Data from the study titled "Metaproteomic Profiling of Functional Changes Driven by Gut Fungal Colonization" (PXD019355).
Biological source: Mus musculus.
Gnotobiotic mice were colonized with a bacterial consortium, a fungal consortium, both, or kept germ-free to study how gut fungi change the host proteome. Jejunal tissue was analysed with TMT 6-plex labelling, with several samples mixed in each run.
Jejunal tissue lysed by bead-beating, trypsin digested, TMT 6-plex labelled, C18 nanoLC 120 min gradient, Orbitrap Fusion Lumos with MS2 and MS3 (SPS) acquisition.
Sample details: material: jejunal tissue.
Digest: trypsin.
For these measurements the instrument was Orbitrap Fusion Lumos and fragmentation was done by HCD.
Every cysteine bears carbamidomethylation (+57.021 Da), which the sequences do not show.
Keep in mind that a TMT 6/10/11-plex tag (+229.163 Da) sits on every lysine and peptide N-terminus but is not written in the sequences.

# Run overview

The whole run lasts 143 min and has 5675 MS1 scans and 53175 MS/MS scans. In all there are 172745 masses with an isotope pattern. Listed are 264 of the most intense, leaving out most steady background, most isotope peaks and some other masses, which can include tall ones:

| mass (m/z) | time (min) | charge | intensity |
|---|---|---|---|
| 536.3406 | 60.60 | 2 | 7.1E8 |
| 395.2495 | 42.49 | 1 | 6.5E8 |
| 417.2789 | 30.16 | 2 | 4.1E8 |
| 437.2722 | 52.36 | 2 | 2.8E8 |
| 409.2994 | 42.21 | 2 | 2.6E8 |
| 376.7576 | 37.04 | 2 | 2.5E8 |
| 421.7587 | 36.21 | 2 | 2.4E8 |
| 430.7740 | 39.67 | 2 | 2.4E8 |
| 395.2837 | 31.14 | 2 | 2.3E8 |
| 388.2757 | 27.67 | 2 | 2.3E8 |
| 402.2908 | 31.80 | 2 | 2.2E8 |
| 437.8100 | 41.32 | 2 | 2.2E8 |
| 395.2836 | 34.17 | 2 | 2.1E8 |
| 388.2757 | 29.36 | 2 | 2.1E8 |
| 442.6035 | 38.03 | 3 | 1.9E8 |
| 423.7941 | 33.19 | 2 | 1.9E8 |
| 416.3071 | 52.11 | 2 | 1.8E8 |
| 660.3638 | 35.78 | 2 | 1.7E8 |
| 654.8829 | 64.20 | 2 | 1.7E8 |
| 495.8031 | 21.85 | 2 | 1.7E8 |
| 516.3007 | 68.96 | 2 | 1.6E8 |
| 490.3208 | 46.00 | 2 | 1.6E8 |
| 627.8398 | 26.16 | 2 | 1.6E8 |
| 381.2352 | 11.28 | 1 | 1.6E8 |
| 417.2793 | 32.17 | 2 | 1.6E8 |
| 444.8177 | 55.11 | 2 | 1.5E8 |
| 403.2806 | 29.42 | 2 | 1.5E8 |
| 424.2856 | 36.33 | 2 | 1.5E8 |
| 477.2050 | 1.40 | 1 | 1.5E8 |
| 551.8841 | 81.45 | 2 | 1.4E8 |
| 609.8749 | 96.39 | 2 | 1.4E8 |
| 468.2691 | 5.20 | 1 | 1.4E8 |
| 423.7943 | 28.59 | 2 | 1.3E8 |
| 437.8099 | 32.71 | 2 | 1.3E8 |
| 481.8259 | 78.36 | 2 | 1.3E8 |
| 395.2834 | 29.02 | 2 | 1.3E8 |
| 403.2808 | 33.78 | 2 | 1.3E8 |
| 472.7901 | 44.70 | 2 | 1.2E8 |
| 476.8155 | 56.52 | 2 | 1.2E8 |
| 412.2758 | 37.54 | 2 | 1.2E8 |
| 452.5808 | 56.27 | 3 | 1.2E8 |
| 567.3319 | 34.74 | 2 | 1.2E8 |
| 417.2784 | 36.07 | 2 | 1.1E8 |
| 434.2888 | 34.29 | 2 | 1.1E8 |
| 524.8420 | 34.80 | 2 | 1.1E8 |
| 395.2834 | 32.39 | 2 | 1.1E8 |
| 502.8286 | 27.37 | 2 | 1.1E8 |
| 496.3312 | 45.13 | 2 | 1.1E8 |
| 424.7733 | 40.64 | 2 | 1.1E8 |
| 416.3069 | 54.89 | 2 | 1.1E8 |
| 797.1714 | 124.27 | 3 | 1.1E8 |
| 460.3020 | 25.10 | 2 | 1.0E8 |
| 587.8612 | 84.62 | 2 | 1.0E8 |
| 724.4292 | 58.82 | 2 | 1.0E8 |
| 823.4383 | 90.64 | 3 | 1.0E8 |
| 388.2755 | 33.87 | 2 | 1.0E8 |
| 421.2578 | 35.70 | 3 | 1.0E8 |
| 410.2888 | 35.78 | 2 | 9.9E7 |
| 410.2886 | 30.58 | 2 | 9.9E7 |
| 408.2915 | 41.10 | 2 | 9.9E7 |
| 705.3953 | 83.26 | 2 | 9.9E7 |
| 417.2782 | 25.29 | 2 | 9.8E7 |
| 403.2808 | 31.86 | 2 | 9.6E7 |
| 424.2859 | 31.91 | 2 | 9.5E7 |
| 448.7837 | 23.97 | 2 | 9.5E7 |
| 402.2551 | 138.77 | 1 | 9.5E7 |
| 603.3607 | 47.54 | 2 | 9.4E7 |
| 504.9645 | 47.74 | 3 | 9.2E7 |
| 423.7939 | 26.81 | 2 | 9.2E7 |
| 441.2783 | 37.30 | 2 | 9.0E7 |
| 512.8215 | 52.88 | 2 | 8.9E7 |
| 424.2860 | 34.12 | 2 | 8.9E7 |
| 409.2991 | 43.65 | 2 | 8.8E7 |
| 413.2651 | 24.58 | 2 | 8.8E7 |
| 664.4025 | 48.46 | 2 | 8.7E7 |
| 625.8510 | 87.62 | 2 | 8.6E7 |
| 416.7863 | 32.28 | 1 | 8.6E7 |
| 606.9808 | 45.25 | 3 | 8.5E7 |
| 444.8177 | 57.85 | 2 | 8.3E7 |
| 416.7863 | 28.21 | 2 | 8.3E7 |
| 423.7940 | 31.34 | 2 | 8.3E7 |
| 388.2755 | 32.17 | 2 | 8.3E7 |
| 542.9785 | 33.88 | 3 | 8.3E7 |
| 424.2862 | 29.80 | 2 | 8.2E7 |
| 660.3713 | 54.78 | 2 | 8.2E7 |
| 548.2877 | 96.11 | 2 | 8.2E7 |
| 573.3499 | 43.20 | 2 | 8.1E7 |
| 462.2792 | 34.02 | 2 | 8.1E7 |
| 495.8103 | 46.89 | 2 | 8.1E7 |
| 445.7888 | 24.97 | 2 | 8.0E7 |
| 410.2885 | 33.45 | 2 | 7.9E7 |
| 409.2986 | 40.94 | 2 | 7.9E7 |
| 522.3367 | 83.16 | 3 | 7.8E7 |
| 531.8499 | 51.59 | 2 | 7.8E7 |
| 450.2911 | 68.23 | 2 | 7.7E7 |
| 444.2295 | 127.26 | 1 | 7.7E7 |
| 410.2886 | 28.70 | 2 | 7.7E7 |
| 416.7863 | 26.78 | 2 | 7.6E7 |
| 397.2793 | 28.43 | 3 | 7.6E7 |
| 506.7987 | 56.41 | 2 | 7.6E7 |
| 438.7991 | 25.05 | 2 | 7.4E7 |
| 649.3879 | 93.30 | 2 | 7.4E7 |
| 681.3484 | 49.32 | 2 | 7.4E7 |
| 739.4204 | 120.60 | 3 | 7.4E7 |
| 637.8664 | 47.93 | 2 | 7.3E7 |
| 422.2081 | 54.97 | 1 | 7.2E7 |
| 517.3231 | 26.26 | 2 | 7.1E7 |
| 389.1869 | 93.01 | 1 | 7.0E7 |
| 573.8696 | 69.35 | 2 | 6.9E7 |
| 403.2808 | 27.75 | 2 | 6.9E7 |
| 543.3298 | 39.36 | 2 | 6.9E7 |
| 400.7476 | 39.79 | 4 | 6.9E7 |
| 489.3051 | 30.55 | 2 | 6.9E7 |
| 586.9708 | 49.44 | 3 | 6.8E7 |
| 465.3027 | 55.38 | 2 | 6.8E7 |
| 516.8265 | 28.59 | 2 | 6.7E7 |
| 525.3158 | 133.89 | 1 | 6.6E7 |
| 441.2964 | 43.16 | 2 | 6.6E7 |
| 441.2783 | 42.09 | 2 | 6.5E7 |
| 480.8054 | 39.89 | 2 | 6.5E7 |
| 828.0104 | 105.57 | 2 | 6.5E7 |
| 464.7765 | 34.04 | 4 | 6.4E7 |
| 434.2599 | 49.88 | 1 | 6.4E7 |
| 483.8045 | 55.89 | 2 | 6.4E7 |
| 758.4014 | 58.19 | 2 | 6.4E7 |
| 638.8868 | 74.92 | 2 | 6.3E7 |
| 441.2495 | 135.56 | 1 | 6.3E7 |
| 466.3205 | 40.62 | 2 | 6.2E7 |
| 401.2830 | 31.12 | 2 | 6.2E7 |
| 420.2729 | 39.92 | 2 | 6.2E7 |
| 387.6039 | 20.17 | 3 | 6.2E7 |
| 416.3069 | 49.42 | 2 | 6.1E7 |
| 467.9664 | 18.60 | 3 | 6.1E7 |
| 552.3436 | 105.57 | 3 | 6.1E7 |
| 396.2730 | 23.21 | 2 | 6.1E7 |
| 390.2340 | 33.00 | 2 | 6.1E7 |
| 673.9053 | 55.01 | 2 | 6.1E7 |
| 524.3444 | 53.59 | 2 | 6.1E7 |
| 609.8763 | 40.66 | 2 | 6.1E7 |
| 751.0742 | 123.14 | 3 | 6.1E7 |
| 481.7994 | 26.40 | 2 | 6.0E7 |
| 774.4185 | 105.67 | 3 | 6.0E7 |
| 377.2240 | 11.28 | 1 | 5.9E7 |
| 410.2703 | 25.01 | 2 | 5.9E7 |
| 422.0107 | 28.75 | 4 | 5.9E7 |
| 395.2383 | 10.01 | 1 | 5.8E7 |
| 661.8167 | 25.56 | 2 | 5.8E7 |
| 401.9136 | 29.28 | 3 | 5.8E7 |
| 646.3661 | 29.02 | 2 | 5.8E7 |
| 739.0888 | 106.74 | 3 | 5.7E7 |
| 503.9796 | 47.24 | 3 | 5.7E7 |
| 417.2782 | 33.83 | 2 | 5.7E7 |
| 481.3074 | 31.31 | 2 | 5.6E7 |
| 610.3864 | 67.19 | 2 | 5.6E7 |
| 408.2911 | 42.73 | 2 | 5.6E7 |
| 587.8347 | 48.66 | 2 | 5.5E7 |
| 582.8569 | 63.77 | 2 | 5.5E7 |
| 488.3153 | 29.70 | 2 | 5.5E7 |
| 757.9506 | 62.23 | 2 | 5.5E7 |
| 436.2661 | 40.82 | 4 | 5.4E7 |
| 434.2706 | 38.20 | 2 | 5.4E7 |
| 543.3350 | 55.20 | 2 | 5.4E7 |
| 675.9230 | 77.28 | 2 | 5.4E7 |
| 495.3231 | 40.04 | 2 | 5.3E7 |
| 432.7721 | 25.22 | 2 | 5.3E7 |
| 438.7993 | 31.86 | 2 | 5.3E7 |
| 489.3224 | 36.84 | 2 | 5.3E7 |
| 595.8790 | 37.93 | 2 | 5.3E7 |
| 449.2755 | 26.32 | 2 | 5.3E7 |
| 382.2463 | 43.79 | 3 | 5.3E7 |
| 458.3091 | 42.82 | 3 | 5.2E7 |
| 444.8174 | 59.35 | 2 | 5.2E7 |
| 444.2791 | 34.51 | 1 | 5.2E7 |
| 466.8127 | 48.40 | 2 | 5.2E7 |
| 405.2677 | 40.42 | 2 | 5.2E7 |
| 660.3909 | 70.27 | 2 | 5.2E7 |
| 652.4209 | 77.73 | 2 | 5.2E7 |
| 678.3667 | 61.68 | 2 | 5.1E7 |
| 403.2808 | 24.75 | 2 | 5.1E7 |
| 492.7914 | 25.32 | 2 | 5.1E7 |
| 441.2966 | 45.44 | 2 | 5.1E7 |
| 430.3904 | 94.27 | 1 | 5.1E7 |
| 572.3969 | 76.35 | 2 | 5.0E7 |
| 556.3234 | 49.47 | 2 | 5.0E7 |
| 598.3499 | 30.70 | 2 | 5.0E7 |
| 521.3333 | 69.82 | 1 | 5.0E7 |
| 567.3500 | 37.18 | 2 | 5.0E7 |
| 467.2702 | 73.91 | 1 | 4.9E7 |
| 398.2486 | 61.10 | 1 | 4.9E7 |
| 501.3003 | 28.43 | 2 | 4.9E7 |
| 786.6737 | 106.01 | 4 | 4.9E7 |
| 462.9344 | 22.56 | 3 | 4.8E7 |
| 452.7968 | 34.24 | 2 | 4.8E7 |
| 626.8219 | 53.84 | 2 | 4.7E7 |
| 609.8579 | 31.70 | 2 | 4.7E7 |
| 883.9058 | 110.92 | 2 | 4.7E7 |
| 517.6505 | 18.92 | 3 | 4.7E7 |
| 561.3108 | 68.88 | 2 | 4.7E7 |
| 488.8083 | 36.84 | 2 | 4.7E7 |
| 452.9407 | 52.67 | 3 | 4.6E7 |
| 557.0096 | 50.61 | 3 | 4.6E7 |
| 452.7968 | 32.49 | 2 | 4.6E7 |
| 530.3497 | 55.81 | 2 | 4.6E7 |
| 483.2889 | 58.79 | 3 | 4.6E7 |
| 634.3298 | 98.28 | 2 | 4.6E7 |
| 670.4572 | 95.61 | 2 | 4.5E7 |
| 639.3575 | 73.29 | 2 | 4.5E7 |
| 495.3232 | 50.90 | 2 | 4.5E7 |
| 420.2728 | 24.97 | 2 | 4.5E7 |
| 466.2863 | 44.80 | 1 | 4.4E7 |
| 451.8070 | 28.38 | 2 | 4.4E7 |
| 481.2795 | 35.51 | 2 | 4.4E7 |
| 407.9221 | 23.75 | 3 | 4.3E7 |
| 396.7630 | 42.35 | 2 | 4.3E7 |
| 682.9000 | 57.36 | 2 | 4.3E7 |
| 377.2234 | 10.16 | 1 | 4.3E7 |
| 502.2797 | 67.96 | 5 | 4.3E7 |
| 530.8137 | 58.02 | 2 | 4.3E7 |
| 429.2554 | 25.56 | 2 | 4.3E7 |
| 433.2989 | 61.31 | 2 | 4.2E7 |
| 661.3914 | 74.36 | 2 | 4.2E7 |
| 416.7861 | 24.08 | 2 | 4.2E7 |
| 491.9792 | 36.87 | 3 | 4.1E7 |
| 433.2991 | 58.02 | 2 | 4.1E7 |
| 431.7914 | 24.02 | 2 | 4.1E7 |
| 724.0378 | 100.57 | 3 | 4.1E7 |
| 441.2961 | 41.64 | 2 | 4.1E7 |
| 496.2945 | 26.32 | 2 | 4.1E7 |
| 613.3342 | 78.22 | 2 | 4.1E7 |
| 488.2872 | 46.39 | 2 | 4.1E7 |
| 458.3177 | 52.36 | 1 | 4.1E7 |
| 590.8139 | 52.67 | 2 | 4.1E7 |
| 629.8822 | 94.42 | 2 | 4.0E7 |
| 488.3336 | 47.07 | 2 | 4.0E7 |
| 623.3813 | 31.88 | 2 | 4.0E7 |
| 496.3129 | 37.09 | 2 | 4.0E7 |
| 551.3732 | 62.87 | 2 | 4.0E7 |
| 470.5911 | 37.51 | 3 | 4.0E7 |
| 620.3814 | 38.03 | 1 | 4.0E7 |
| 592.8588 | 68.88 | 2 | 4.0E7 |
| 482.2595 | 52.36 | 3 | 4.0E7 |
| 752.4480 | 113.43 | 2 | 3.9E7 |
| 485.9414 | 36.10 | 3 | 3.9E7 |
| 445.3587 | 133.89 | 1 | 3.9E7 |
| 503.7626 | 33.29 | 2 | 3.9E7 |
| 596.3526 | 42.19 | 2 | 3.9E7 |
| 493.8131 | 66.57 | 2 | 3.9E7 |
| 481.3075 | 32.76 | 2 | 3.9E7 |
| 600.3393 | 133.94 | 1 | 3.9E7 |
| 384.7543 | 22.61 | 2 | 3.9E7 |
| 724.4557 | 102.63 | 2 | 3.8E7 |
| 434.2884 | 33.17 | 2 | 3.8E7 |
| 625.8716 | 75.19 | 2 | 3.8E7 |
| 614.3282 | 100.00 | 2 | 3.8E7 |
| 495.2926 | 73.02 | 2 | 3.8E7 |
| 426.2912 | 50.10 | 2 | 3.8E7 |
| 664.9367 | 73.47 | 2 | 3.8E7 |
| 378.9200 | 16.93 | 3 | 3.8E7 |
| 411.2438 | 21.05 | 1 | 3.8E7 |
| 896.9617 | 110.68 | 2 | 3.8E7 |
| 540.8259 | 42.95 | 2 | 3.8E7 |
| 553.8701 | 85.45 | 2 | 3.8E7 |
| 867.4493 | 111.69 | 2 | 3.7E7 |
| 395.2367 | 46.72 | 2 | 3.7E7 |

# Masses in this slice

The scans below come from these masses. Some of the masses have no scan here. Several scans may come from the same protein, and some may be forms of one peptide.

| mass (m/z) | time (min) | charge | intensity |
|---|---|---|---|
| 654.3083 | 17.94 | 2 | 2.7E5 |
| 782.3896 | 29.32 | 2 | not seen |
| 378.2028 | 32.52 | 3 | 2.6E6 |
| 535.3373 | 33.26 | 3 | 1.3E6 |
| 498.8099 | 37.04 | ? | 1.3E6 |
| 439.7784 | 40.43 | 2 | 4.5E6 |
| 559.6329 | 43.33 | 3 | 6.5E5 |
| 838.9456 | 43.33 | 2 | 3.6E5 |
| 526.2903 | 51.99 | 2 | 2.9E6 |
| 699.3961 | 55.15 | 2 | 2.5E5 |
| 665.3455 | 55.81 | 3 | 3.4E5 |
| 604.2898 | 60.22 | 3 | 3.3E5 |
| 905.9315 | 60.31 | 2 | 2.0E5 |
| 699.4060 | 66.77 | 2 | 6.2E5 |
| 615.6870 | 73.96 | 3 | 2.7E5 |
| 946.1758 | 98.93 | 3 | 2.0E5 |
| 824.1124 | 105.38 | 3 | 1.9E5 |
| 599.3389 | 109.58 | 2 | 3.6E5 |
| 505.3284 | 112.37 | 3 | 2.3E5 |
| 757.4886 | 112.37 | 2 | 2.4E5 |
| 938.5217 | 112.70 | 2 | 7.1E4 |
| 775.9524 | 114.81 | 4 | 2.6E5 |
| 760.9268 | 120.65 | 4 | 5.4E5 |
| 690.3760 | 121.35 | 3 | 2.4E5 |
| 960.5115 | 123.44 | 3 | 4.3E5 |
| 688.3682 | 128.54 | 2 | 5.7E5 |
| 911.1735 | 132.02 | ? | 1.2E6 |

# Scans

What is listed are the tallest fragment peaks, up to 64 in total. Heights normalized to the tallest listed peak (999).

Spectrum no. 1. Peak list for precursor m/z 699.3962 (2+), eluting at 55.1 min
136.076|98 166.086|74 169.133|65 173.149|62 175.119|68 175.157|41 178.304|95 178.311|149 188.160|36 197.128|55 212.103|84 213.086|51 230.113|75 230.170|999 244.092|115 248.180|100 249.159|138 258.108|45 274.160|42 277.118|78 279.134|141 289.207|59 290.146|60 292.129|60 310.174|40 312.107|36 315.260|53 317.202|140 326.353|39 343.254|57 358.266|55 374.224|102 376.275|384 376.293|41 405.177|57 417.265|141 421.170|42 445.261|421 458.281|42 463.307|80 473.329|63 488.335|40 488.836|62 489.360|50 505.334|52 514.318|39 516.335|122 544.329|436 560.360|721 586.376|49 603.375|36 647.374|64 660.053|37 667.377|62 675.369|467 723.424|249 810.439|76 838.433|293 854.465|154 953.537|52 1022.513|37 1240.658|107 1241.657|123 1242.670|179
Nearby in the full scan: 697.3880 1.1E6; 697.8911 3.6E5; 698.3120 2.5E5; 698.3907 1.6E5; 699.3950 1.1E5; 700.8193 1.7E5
Peak labels:
  376.275 y1+ +K
  463.307 y2+ +S
  560.360 y3+ +P
  723.424 y4+ +Y
  854.465 y5+ +M
  953.537 y6+ +V
  317.202 b1+ +S
  374.224 b2+ +G
  445.261 b3+ +A
  544.329 b4+ +V
  675.369 b5+ +M
  838.433 b6+ +Y
  1022.513 b8+ +PS
  358.266 y1-H2O+
  289.207 a1+
  417.265 a3+
  516.335 a4+
  647.374 a5+
  810.439 a6+
  136.076 imm. Y
  230.170 intact tag
Possible sequences:
#1 SGAVMYPSK, probability 0.99
Source protein: NADH dehydrogenase [ubiquinone] iron-sulfur protein 2, mitochondrial (Ndufs2, Q91WD5)

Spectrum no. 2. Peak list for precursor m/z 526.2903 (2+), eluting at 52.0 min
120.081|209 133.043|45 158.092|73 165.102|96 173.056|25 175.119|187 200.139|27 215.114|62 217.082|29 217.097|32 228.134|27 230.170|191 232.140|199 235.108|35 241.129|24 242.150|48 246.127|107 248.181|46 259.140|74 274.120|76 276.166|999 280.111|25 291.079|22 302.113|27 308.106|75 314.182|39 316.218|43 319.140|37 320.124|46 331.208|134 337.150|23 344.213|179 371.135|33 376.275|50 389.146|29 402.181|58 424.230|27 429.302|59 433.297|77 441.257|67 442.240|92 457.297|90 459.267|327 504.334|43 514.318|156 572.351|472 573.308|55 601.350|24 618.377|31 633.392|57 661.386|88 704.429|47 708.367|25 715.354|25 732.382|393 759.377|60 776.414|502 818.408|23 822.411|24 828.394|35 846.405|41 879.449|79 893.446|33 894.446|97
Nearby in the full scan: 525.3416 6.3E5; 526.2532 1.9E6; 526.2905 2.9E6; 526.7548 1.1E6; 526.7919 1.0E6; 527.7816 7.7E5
Peak labels:
  175.119 y1+ +R
  276.166 y2+ +T
  708.367 y6+
  344.213 b1+ +N
  457.297 b2+ +L
  514.318 b3+ +G
  661.386 b4+ +F
  776.414 b5+ +D
  158.092 y1-NH3+
  259.140 y2-NH3+
  316.218 a1+
  429.302 a2+
  633.392 a4+
  217.082 internal DT
  320.124 internal GFD
  120.081 imm. F
  230.170 intact tag
Possible sequences:
#1 NLGFDTR, probability 0.99
Source protein: ATP-dependent 6-phosphofructokinase, platelet type (Pfkp, Q9WUA3)

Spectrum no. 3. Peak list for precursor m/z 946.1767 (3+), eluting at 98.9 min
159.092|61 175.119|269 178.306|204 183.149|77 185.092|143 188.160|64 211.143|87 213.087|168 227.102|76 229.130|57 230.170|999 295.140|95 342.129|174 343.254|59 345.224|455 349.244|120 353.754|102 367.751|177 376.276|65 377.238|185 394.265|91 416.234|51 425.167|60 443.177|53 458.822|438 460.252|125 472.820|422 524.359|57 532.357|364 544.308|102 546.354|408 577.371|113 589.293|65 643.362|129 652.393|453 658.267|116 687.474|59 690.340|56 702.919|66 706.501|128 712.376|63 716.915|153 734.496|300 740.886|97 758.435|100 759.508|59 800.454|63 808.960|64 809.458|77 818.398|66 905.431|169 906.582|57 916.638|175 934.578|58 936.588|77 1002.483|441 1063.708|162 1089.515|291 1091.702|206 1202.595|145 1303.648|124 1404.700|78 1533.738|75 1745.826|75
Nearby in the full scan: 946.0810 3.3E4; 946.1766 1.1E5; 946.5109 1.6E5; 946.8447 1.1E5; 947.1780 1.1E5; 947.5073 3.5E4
Peak labels:
  175.119 y1+ +R
  345.224 y3+ +VA
  460.252 y4+ +D
  589.293 y5+ +E
  690.340 y6+ +T
  818.398 y7+ +Q
  905.431 y8+ +S
  1002.483 y9+ +P
  1089.515 y10+ +S
  1202.595 y11+ +L
  1303.648 y12+ +T
  1404.700 y13+ +T
  1533.738 y14+ +E
  1745.826 y16+ +PD
  377.238 b1+ +F
  734.496 b2+ +K
  367.751 b2++
  472.820 b4++ +PL
  1091.702 b5+ +F
  546.354 b5++
  652.393 b7++ +PD
  716.915 b8++ +E
  229.130 y2-NH3+
  758.435 b9-H2O++
  808.960 b10-H2O++
  349.244 a1+
  706.501 a2+
  1063.708 a5+
  183.149 internal PL-CO
  185.092 internal SP
  211.143 internal PL
  213.087 internal PD
  342.129 internal PDE
  443.177 internal PDET
  658.267 internal PSQTED
  230.170 intact tag
  809.458 b10-H2O++ isotope
Possible sequences:
#1 FKPLFPDETTLSPSQTEDVAR, probability 0.99
Source protein: Sushi domain-containing protein 2 (Susd2, Q9DBX3)

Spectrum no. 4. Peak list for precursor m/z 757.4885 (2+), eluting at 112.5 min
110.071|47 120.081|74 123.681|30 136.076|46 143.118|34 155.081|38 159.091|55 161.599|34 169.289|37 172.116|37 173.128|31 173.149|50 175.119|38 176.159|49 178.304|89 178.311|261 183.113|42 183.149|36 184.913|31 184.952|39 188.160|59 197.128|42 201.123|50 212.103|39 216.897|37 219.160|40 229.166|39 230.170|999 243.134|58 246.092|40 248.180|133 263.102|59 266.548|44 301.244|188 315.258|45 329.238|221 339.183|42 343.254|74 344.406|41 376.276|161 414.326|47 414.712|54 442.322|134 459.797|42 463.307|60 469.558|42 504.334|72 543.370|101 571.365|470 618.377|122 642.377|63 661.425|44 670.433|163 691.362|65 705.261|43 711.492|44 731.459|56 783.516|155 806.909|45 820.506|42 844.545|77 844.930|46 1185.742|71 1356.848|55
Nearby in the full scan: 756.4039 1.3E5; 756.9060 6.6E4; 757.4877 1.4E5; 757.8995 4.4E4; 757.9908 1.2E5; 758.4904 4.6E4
Peak labels:
  376.276 y1+ +K
  504.334 y2+ +Q
  618.377 y3+ +N
  731.459 y4+ +L
  844.545 y5+ +L
  1185.742 y8+ +LEV
  329.238 b1+ +V
  442.322 b2+ +L
  571.365 b3+ +E
  670.433 b4+ +V
  783.516 b5+ +L
  301.244 a1+
  414.326 a2+
  543.370 a3+
  230.170 intact tag
Possible sequences:
#1 VLEVLLNQK, probability 0.99
Source protein: Sushi domain-containing protein 2 (Susd2, Q9DBX3)

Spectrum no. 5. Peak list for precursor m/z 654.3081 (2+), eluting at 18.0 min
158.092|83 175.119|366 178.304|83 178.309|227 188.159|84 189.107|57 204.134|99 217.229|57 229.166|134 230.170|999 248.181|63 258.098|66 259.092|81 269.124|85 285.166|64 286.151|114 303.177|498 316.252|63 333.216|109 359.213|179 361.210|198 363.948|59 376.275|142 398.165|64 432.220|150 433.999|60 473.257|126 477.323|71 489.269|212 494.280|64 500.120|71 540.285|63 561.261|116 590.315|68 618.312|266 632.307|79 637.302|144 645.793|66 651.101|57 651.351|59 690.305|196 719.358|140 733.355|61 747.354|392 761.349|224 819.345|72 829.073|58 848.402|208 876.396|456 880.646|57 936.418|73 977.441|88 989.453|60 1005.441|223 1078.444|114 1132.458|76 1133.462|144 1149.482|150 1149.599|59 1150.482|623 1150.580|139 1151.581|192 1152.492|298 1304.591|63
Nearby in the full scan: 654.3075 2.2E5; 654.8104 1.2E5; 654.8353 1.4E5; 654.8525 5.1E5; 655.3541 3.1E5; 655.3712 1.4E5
Peak labels:
  175.119 y1+ +R
  303.177 y2+ +Q
  432.220 y3+ +E
  561.261 y4+ +E
  690.305 y5+ +E
  819.345 y6+ +E
  361.210 b1+ +M
  489.269 b2+ +Q
  618.312 b3+ +E
  747.354 b4+ +E
  876.396 b5+ +E
  1005.441 b6+ +E
  158.092 y1-NH3+
  285.166 y2-H2O+
  286.151 y2-NH3+
  333.216 a1+
  590.315 a3+
  719.358 a4+
  848.402 a5+
  977.441 a6+
  645.793 p-NH3++
  230.170 intact tag
Possible sequences:
#1 MQEEEEQR, probability 0.99
Source protein: Espin (Espn, Q9ET47)

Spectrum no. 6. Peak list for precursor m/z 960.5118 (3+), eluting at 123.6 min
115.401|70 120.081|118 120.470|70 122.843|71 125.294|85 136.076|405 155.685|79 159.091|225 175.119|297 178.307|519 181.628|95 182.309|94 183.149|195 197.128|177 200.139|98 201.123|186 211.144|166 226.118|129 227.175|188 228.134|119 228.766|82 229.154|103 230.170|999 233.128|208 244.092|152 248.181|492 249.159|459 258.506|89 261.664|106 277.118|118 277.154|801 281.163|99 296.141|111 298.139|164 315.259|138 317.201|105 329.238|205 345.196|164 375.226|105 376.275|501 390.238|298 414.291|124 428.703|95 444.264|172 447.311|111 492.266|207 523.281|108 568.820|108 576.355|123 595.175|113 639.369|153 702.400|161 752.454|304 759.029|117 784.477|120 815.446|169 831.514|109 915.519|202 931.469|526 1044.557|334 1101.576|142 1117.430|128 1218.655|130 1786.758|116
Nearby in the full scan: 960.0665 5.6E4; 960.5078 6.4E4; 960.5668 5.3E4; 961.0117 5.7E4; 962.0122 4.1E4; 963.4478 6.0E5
Peak labels:
  376.275 y1+ +K
  447.311 y2+ +A
  576.355 y3+ +E
  1218.655 y10+
  329.238 b1+ +V
  639.369 b3+ +YF
  752.454 b4+ +I
  915.519 b5+ +Y
  1044.557 b6+ +E
  1101.576 b7+ +G
  120.081 imm. F
  136.076 imm. Y
  230.170 intact tag
Possible sequences:
#1 VYFIYEGYQGLVDGGSNIVEAK, probability 0.90
Source protein: ATP-dependent 6-phosphofructokinase, platelet type (Pfkp, Q9WUA3)

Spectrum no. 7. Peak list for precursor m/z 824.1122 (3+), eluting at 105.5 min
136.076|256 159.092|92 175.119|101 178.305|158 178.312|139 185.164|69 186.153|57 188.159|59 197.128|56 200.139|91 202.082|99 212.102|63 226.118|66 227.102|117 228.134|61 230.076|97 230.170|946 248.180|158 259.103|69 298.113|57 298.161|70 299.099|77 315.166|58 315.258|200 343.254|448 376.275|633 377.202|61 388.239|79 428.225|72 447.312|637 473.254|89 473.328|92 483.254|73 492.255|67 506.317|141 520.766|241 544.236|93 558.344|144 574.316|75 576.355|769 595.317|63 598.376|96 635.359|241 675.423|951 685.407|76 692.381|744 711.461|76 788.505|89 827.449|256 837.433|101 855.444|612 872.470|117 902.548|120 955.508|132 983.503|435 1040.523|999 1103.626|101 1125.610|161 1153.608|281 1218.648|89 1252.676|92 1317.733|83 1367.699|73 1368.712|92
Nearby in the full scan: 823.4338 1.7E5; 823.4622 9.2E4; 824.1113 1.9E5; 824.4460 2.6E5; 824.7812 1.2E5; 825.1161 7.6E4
Relative to scan 6, this peptide measures about 409.20 Da lighter. The peaks in common include that scan's y1+, y2+, y3+ and y10+. Shifted by that mass: that scan's b4+ to 343.254 (b1+ here), b5+ to 506.317 (b2+ here), b6+ to 635.359 (b3+ here), b7+ to 692.381 (b4+ here).
Peak labels:
  376.275 y1+ +K
  447.312 y2+ +A
  576.355 y3+ +E
  675.423 y4+ +V
  788.505 y5+ +I
  902.548 y6+ +N
  1103.626 y9+ +GGS
  1218.648 y10+ +D
  343.254 b1+ +I
  506.317 b2+ +Y
  635.359 b3+ +E
  692.381 b4+ +G
  855.444 b5+ +Y
  983.503 b6+ +Q
  1040.523 b7+ +G
  1153.608 b8+ +L
  1252.676 b9+ +V
  1367.699 b10+ +D
  558.344 y3-H2O+
  837.433 b5-H2O+
  315.258 a1+
  827.449 a5+
  955.508 a6+
  1125.610 a8+
  200.139 internal NI-CO
  202.082 internal SN
  228.134 internal NI
  230.076 internal DGG
  259.103 internal GSN
  315.166 internal SNI
  136.076 imm. Y
  230.170 intact tag
  1368.712 b10+ isotope
Possible sequences:
#1 IYEGYQGLVDGGSNIVEAK, probability 0.99
Source protein: ATP-dependent 6-phosphofructokinase, platelet type (Pfkp, Q9WUA3)

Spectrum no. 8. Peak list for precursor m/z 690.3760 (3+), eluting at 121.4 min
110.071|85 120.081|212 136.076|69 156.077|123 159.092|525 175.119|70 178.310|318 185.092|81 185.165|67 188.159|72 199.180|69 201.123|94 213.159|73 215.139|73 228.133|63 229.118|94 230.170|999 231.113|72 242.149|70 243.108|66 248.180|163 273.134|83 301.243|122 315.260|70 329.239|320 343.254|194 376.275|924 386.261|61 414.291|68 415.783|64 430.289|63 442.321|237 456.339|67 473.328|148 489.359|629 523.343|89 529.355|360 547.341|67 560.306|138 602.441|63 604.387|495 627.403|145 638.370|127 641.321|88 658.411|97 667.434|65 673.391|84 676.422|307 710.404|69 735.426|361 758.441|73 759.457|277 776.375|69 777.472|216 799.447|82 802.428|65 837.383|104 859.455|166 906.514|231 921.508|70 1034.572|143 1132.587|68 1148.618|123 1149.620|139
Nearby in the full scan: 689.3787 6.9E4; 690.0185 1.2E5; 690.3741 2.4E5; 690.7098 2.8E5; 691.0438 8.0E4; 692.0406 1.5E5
Peak labels:
  376.275 y1+ +K
  489.359 y2+ +L
  604.387 y3+ +D
  735.426 y4+ +M
  921.508 y5+ +W
  329.239 b1+ +V
  442.321 b2+ +L
  529.355 b3+ +S
  676.422 b4+ +F
  777.472 b5+ +T
  906.514 b6+ +E
  1034.572 b7+ +Q
  1148.618 b8+ +N
  658.411 b4-H2O+
  759.457 b5-H2O+
  301.243 a1+
  201.123 internal LS
  229.118 internal DL
  243.108 internal QN
  120.081 imm. F
  159.092 imm. W
  230.170 intact tag
  1149.620 b8+ isotope
Possible sequences:
#1 VLSFTEQNWMDLK, probability 0.99
Source protein: Sushi domain-containing protein 2 (Susd2, Q9DBX3)

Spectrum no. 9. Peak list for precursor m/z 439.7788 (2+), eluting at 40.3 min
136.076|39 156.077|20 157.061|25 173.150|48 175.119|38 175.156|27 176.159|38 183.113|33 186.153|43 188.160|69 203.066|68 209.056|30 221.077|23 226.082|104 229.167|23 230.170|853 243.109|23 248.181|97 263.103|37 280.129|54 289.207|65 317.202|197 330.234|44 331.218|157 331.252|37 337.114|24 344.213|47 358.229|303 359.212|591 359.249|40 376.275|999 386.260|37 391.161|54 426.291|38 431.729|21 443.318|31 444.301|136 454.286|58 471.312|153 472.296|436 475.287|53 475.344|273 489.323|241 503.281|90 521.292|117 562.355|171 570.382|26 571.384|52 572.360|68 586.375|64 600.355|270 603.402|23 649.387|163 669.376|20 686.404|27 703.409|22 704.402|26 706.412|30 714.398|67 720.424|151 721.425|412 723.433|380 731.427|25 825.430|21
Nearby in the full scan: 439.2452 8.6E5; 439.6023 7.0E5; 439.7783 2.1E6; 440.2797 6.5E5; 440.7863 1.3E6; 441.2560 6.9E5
Peak labels: none made
Possible sequences: unassigned

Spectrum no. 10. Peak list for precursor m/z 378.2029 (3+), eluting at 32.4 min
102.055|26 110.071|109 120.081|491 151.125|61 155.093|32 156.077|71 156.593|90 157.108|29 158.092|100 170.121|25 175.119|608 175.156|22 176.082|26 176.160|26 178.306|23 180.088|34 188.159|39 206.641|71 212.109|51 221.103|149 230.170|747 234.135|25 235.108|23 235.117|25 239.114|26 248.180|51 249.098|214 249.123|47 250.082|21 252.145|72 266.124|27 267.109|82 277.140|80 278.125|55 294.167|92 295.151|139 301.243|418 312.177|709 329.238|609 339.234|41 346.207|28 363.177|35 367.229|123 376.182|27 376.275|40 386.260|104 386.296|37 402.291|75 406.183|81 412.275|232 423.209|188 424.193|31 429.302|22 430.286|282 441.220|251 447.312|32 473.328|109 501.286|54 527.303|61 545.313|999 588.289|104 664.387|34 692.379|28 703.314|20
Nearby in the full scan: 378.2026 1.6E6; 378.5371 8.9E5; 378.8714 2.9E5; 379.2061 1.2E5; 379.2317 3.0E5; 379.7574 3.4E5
Peak labels:
  175.119 y1+ +R
  312.177 y2+ +H
  156.593 y2++
  441.220 y3+ +E
  588.289 y4+ +F
  703.314 y5+ +D
  235.108 y5+++
  329.238 b1+ +V
  430.286 b2+ +T
  545.313 b3+ +D
  692.379 b4+ +F
  157.108 y1-H2O+
  158.092 y1-NH3+
  294.167 y2-H2O+
  295.151 y2-NH3+
  423.209 y3-H2O+
  424.193 y3-NH3+
  212.109 y3-H2O++
  412.275 b2-H2O+
  527.303 b3-H2O+
  301.243 a1+
  402.291 a2+
  664.387 a4+
  239.114 internal EH-CO
  249.098 internal EH-H2O
  267.109 internal EH
  102.055 imm. E
  110.071 imm. H
  120.081 imm. F
  230.170 intact tag
Possible sequences:
#1 VTDFEHR, probability 0.99
Source protein: ATP-dependent 6-phosphofructokinase, platelet type (Pfkp, Q9WUA3)

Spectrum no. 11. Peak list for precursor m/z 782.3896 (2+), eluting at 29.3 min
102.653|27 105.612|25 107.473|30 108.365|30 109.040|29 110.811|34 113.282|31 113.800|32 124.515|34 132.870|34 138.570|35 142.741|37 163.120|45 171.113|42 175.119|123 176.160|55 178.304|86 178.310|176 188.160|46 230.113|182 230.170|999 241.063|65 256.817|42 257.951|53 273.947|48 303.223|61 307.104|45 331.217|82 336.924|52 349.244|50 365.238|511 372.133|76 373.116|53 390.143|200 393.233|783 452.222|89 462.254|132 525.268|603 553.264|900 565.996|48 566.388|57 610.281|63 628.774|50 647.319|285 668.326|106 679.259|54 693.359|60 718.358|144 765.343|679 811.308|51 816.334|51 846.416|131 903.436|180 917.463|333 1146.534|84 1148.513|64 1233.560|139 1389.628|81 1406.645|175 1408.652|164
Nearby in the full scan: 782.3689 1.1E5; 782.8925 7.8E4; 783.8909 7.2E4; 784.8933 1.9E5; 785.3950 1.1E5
Peak labels:
  175.119 y1+ +R
  917.463 y9+
  1146.534 y12+ +GGD
  1233.560 y13+ +S
  331.217 b1+ +T
  647.319 b5+
  718.358 b6+ +A
  846.416 b7+ +Q
  903.436 b8+ +G
  1148.513 b10+ +MN
  303.223 a1+
  230.170 intact tag
Possible sequences:
#1 TSGGDAQGMNAAVR, probability 0.99
Source protein: ATP-dependent 6-phosphofructokinase, platelet type (Pfkp, Q9WUA3) (or a close relative)

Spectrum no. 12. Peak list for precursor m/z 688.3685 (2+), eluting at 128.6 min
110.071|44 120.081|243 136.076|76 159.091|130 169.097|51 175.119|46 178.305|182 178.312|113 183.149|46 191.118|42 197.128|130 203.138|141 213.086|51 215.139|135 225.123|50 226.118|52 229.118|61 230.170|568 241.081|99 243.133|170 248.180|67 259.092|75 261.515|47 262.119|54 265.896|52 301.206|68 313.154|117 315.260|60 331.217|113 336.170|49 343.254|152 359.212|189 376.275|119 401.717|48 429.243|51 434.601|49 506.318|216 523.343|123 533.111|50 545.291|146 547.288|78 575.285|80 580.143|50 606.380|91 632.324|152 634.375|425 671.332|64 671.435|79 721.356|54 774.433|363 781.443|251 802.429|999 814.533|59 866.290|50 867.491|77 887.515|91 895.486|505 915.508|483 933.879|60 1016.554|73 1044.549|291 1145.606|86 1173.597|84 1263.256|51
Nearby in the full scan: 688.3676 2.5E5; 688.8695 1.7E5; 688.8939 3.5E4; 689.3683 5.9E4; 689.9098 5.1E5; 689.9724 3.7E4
Peak labels:
  203.138 y2+ +LA
  359.212 b1+ +E
  545.291 b2+ +W
  632.324 b3+ +S
  802.429 b5+ +GL
  915.508 b6+ +L
  1044.549 b7+ +E
  1173.597 b8+ +E
  671.332 b4-H2O+
  331.217 a1+
  774.433 a5+
  887.515 a6+
  1016.554 a7+
  1145.606 a8+
  159.091 imm. W
  230.170 intact tag
Possible sequences:
#1 EWSGLLEELA, probability 0.99
Source protein: ATP-dependent 6-phosphofructokinase, platelet type (Pfkp, Q9WUA3)

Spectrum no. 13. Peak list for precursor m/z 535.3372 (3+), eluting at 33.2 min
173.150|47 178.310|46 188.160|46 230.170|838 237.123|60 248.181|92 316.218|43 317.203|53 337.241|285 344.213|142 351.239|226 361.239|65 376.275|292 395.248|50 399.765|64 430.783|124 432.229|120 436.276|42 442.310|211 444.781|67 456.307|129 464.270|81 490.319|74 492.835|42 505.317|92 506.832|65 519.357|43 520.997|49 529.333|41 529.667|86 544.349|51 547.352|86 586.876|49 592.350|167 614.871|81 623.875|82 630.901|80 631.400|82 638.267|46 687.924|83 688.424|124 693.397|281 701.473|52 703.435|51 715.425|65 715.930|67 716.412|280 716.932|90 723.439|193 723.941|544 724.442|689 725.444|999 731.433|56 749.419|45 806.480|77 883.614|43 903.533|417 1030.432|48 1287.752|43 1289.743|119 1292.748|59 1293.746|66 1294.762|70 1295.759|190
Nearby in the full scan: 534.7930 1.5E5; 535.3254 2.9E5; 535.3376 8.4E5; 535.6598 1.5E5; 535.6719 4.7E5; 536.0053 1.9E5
Peak labels:
  376.275 y1+ +K
  505.317 y2+ +E
  592.350 y3+ +S
  693.397 y4+ +T
  806.480 y5+ +I
  903.533 y6+ +P
  630.901 y7++ +K
  344.213 b1+ +N
  701.473 b2+ +K
  351.239 b2++
  399.765 b3++ +P
  456.307 b4++ +I
  506.832 b5++ +T
  614.871 b7++ +SE
  316.218 a1+
  529.333 p-H2O+++
  529.667 p-NH3+++
  230.170 intact tag
  631.400 y7++ isotope
Possible sequences:
#1 NKPITSEK, probability 0.99
Source protein: ATP-dependent 6-phosphofructokinase, platelet type (Pfkp, Q9WUA3)

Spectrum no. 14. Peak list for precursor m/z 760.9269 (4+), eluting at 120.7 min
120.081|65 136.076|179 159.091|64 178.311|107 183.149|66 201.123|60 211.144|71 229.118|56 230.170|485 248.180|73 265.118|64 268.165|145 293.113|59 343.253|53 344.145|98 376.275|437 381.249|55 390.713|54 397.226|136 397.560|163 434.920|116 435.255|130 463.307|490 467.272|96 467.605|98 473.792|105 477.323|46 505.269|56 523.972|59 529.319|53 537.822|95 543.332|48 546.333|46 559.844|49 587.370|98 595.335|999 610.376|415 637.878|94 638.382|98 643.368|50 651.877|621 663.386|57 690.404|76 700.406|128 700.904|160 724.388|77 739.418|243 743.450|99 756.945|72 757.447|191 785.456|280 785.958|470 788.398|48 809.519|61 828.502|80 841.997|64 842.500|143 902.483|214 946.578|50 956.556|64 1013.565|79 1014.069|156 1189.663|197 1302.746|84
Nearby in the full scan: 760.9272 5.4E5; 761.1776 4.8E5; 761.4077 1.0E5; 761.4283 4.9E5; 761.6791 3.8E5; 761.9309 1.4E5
Peak labels:
  376.275 y1+ +K
  463.307 y2+ +S
  610.376 y3+ +F
  739.418 y4+ +E
  902.483 y5+ +Y
  343.253 b1+ +I
  809.519 b6+
  946.578 b7+ +H
  473.792 b7++
  537.822 b8++ +Q
  1189.663 b9+ +D
  595.335 b9++
  397.226 b9+++
  1302.746 b10+ +L
  651.877 b10++
  434.920 b10+++
  700.406 b11++ +P
  467.272 b11+++
  756.945 b12++ +L
  785.456 b13++ +G
  523.972 b13+++
  841.997 b14++ +L
  1013.565 b17++ +LDD
  643.368 b10-NH3++
  183.149 internal LP-CO
  201.123 internal DL-CO
  211.144 internal LP
  229.118 internal DL
  265.118 internal YE-CO
  268.165 internal PLG
  293.113 internal YE
  344.145 internal LDD
  381.249 internal LPLG
  120.081 imm. F
  136.076 imm. Y
  230.170 intact tag
  397.560 b9+++ isotope
  435.255 b10+++ isotope
  467.605 b11+++ isotope
  700.904 b11++ isotope
  785.958 b13++ isotope
  1014.069 b17++ isotope
Possible sequences:
#1 IRPGGVHQDLPLGLLDDIYEFSK, probability 0.99
Source protein: NADH dehydrogenase [ubiquinone] iron-sulfur protein 2, mitochondrial (Ndufs2, Q91WD5)

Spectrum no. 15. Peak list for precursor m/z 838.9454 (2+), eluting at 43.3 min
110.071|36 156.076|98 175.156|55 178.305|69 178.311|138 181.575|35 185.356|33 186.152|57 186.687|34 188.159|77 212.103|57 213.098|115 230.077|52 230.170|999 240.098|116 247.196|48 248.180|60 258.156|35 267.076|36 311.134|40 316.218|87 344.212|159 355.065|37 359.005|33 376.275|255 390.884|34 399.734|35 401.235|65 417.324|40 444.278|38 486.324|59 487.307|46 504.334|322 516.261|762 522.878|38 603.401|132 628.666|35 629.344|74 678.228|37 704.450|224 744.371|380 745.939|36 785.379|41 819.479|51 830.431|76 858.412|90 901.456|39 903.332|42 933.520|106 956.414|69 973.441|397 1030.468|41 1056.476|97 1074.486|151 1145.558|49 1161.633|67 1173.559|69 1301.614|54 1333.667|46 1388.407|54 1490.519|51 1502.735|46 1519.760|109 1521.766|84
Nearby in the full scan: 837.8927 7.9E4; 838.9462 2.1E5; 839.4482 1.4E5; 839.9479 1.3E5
Peak labels:
  376.275 y1+ +K
  504.334 y2+ +Q
  603.401 y3+ +V
  704.450 y4+ +T
  819.479 y5+ +D
  933.520 y6+ +N
  1161.633 y8+ +ID
  1333.667 y10+ +GD
  344.212 b1+ +N
  401.235 b2+ +G
  516.261 b3+ +D
  629.344 b4+ +I
  744.371 b5+ +D
  858.412 b6+ +N
  973.441 b7+ +D
  1074.486 b8+ +T
  1173.559 b9+ +V
  1301.614 b10+ +Q
  486.324 y2-H2O+
  487.307 y2-NH3+
  956.414 b7-NH3+
  1056.476 b8-H2O+
  316.218 a1+
  1145.558 a9+
  830.431 p-NH3++
  230.077 internal DN
  230.170 intact tag
Possible sequences:
#1 NGDIDNDTVQK, probability 0.99
Source protein: ATP-dependent 6-phosphofructokinase, platelet type (Pfkp, Q9WUA3)

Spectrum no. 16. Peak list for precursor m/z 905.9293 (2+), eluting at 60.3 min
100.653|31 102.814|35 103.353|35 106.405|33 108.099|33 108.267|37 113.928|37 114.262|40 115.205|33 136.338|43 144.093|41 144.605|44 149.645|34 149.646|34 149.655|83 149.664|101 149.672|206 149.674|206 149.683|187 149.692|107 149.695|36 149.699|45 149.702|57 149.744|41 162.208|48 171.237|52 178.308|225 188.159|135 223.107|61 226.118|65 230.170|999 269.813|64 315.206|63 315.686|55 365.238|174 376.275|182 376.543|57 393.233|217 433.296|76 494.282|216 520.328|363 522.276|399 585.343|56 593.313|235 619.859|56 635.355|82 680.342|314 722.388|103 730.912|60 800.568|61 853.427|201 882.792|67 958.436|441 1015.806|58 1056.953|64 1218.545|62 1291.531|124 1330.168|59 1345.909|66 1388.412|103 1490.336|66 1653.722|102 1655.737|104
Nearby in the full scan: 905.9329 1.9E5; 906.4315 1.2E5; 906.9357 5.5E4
Peak labels:
  376.275 y1+ +K
  433.296 y2+ +G
  520.328 y3+ +S
  635.355 y4+ +D
  722.388 y5+ +S
  853.427 y6+ +M
  1218.545 y9+ +SYD
  393.233 b1+ +Y
  522.276 b2+ +E
  593.313 b3+ +A
  680.342 b4+ +S
  958.436 b6+ +YD
  1291.531 b9+ +MSD
  365.238 a1+
  494.282 a2+
  230.170 intact tag
Possible sequences:
#1 YEASYDMSDSGK, probability 0.99
Source protein: ATP-dependent 6-phosphofructokinase, platelet type (Pfkp, Q9WUA3)

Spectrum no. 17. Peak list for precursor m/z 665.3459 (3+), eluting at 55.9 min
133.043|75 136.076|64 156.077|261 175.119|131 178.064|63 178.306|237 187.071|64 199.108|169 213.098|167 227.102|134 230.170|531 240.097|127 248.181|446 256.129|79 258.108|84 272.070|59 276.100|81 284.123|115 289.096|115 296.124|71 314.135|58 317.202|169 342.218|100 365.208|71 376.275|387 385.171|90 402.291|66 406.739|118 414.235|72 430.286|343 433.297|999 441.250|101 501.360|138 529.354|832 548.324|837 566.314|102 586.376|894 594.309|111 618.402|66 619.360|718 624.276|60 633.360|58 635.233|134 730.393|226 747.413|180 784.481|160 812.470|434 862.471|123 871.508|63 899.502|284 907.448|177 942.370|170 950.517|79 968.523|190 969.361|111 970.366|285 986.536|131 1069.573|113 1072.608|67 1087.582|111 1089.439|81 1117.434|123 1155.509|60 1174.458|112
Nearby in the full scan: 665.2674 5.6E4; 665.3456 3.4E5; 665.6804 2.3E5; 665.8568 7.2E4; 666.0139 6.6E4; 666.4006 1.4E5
Peak labels:
  376.275 y1+ +K
  433.297 y2+ +G
  548.324 y3+ +D
  619.360 y4+ +A
  747.413 y5+ +Q
  907.448 y6+ +C
  317.202 b1+ +S
  430.286 b2+ +L
  529.354 b3+ +V
  586.376 b4+ +G
  812.470 b6+ +PE
  899.502 b7+ +S
  986.536 b8+ +S
  1087.582 b9+ +T
  730.393 y5-NH3+
  365.208 y5-H2O++
  968.523 b8-H2O+
  1069.573 b9-H2O+
  402.291 a2+
  501.360 a3+
  784.481 a6+
  871.508 a7+
  187.071 internal AD
  199.108 internal PE-CO
  227.102 internal PE
  284.123 internal GPE
  289.096 internal CQ
  296.124 internal PES-H2O
  314.135 internal PES
  133.043 imm. C(cam)
  230.170 intact tag
Possible sequences:
#1 SLVGPESSTCQADGK, probability 0.99
Source protein: Sushi domain-containing protein 2 (Susd2, Q9DBX3)

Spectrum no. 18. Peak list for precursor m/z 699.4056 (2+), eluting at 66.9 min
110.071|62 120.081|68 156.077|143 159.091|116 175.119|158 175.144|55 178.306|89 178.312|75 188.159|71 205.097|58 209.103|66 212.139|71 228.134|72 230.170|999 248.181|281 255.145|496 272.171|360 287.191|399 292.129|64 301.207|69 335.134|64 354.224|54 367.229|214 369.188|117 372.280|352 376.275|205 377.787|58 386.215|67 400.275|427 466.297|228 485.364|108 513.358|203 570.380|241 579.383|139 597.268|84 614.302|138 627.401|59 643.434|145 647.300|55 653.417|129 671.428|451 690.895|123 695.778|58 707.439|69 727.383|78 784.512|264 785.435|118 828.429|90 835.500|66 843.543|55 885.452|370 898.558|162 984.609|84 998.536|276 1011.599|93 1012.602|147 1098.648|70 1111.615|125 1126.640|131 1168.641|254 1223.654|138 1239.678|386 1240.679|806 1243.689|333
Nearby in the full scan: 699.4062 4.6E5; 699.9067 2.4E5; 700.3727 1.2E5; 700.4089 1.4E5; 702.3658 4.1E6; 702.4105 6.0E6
Peak labels:
  175.119 y1+ +R
  272.171 y2+ +P
  386.215 y3+ +N
  614.302 y5+ +NN
  727.383 y6+ +L
  828.429 y7+ +T
  885.452 y8+ +G
  998.536 y9+ +L
  1111.615 y10+ +L
  287.191 b1+ +G
  400.275 b2+ +L
  513.358 b3+ +L
  570.380 b4+ +G
  671.428 b5+ +T
  784.512 b6+ +L
  898.558 b7+ +N
  1012.602 b8+ +N
  1126.640 b9+ +N
  255.145 y2-NH3+
  369.188 y3-NH3+
  597.268 y5-NH3+
  653.417 b5-H2O+
  372.280 a2+
  485.364 a3+
  643.434 a5+
  984.609 a8+
  1098.648 a9+
  690.895 p-NH3++
  228.134 internal LN
  230.170 intact tag
Possible sequences:
#1 GLLGTLNNNPR, probability 0.99
Source protein: Sushi domain-containing protein 2 (Susd2, Q9DBX3)

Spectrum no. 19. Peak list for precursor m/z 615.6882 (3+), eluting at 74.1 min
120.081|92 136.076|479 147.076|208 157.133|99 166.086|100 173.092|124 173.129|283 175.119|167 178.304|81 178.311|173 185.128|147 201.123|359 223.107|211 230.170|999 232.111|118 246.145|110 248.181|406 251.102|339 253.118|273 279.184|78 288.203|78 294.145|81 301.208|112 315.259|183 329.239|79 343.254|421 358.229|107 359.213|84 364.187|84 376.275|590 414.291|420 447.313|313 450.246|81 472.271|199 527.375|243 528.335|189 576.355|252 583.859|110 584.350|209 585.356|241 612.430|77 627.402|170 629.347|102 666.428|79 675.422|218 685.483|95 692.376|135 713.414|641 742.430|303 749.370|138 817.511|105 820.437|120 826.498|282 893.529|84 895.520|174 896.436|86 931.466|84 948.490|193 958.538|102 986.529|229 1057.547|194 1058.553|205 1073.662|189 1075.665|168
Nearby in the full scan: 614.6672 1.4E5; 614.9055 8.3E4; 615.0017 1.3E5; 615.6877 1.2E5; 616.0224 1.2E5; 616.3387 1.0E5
Relative to scan 7, this peptide measures about 625.27 Da lighter. Recurring here: scan 7's y1+, y2+, y3+ and y4+. Shifted by that mass: scan 7's b6+ to 358.229 (b1+ here), b8+ to 528.335 (b3+ here), b9+ to 627.402 (b4+ here), b10+ to 742.430 (b5+ here).
Peak labels:
  376.275 y1+ +K
  447.313 y2+ +A
  576.355 y3+ +E
  675.422 y4+ +V
  358.229 b1+ +Q
  528.335 b3+ +GL
  627.402 b4+ +V
  742.430 b5+ +D
  1057.547 b9+
  230.170 intact tag
  1058.553 b9+ isotope
Possible sequences:
#1 QGLVDGGSNIVEAK, probability 0.99
Source protein: ATP-dependent 6-phosphofructokinase, platelet type (Pfkp, Q9WUA3)

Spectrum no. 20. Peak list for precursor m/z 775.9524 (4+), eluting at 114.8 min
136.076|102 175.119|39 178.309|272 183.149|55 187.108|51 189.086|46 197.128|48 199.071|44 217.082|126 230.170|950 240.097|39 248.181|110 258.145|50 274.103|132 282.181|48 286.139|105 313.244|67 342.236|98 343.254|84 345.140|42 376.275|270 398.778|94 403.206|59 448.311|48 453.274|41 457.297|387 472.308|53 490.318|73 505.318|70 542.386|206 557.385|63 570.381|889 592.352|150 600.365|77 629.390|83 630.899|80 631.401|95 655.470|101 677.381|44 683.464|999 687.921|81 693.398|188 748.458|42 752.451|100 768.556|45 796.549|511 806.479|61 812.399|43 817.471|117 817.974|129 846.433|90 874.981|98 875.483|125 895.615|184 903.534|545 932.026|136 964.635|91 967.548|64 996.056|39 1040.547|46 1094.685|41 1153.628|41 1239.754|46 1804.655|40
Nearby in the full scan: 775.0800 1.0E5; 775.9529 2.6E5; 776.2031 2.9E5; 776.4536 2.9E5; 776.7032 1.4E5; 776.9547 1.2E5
Compared with scan 13, this peptide measures about 1496.79 Da heavier. Shared peaks include that scan's y1+, y2+, y3+, y4+, y5+, y6+ and y7++.
Peak labels:
  376.275 y1+ +K
  505.318 y2+ +E
  592.352 y3+ +S
  693.398 y4+ +T
  806.479 y5+ +I
  903.534 y6+ +P
  630.899 y7++ +K
  687.921 y8++ +N
  817.471 y10++ +MQ
  874.981 y11++ +D
  343.254 b1+ +L
  457.297 b2+ +N
  570.381 b3+ +I
  683.464 b4+ +I
  796.549 b5+ +I
  895.615 b6+ +V
  1239.754 b10+
  964.635 b7-H2O+
  542.386 a3+
  655.470 a4+
  768.556 a5+
  187.108 internal VS
  189.086 internal TS
  199.071 internal SE-H2O
  217.082 internal SE
  274.103 internal SEG
  345.140 internal SEGA
  472.308 internal NK
  600.365 internal QNK
  230.170 intact tag
  631.401 y7++ isotope
  817.974 y10++ isotope
  875.483 y11++ isotope
Possible sequences:
#1 LNIIIVSEGAIDMQNKPITSEK, probability 0.99
Source protein: ATP-dependent 6-phosphofructokinase, platelet type (Pfkp, Q9WUA3)

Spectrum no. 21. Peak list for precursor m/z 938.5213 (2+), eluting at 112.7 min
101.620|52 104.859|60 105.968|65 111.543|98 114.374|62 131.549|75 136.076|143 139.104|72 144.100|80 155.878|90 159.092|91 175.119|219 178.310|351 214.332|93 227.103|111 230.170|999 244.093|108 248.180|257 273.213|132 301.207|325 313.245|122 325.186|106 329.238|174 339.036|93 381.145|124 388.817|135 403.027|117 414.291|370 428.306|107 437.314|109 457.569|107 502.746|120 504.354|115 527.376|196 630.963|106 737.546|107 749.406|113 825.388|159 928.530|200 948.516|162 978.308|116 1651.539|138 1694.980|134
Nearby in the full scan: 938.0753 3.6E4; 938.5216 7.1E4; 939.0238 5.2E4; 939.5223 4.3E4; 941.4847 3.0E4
Peak labels:
  175.119 y1+ +R
  948.516 y8+
  301.207 b1+ +A
  414.291 b2+ +I
  527.376 b3+ +I
  928.530 b7+
  273.213 a1+
  230.170 intact tag
Possible sequences:
#1 AIIGTQDIVFGEIDR, probability 0.75
Source protein: NADH dehydrogenase [ubiquinone] iron-sulfur protein 2, mitochondrial (Ndufs2, Q91WD5), if the peptide is right

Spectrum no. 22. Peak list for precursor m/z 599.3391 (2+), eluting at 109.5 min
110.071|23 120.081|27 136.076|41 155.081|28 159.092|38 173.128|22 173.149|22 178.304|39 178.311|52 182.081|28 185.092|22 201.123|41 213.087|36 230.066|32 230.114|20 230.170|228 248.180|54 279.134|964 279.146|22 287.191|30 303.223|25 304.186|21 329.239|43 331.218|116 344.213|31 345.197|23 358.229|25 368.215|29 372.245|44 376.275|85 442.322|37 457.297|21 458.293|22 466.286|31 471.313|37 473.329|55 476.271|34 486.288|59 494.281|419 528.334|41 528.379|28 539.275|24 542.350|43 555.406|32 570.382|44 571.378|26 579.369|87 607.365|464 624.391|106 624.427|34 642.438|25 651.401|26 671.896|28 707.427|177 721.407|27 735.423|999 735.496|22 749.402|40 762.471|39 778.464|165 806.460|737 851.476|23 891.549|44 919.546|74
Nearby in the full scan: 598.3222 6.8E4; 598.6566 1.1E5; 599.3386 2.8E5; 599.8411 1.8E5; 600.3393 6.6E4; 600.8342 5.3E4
Peak labels:
  182.081 y1+ +Y
  279.134 y2+ +P
  331.218 b1+ +T
  494.281 b2+ +Y
  607.365 b3+ +L
  735.423 b4+ +Q
  806.460 b5+ +A
  919.546 b6+ +L
  476.271 b2-H2O+
  303.223 a1+
  466.286 a2+
  579.369 a3+
  707.427 a4+
  778.464 a5+
  891.549 a6+
  136.076 imm. Y
  230.170 intact tag
Possible sequences:
#1 TYLQALPY, probability 0.99
Source protein: NADH dehydrogenase [ubiquinone] iron-sulfur protein 2, mitochondrial (Ndufs2, Q91WD5)

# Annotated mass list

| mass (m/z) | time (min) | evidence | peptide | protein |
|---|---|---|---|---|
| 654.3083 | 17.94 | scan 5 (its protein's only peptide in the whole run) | MQEEEEQR | Espn (rests on one peptide) |
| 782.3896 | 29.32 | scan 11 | TSGGDAQGMNAAVR | Pfkp (or a close relative) |
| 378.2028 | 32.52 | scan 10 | VTDFEHR | Pfkp |
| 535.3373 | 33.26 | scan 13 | NKPITSEK | Pfkp |
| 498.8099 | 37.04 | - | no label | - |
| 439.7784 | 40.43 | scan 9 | no label | - |
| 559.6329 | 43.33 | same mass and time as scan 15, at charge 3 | NGDIDNDTVQK | Pfkp |
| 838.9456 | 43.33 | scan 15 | NGDIDNDTVQK | Pfkp |
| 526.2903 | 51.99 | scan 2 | NLGFDTR | Pfkp |
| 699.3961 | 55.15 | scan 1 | SGAVMYPSK | Ndufs2 |
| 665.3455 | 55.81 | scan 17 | SLVGPESSTCQADGK | Susd2 |
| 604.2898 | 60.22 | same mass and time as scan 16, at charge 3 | YEASYDMSDSGK | Pfkp |
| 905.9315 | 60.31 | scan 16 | YEASYDMSDSGK | Pfkp |
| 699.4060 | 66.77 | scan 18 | GLLGTLNNNPR | Susd2 |
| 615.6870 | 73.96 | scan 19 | QGLVDGGSNIVEAK | Pfkp |
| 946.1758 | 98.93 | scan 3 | FKPLFPDETTLSPSQTEDVAR | Susd2 |
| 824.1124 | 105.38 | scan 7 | IYEGYQGLVDGGSNIVEAK | Pfkp |
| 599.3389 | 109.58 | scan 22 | TYLQALPY | Ndufs2 |
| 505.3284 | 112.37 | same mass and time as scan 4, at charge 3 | VLEVLLNQK | Susd2 |
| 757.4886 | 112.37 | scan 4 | VLEVLLNQK | Susd2 |
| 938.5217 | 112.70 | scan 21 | AIIGTQDIVFGEIDR (uncertain) | Ndufs2, if the peptide is right |
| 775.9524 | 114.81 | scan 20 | LNIIIVSEGAIDMQNKPITSEK | Pfkp |
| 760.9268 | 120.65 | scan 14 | IRPGGVHQDLPLGLLDDIYEFSK | Ndufs2 |
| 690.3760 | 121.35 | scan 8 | VLSFTEQNWMDLK | Susd2 |
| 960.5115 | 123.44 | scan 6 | VYFIYEGYQGLVDGGSNIVEAK | Pfkp |
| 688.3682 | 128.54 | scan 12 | EWSGLLEELA | Pfkp |
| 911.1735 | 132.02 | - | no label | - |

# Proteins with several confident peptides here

- Scans 1, 14 and 22: 3 peptides of NADH dehydrogenase [ubiquinone] iron-sulfur protein 2, mitochondrial (Ndufs2, Q91WD5). These scans cover residues 48-56, 128-135 and 227-249 of its 463 residues. Scan 21 may belong here too.
- Scans 2, 6, 7, 10, 11, 12, 13, 15, 16, 19 and 20: 11 peptides of ATP-dependent 6-phosphofructokinase, platelet type (Pfkp, Q9WUA3). These scans cover residues 30-43, 56-77, 139-148, 150-160, 265-286, 294-300, 737-743 and 763-774 of its 784 residues. 1 of the peptides could also come from a close relative.
- Scans 3, 4, 8, 17 and 18: 5 peptides of Sushi domain-containing protein 2 (Susd2, Q9DBX3). These scans cover residues 523-544, 591-601, 658-678 and 753-767 of its 820 residues.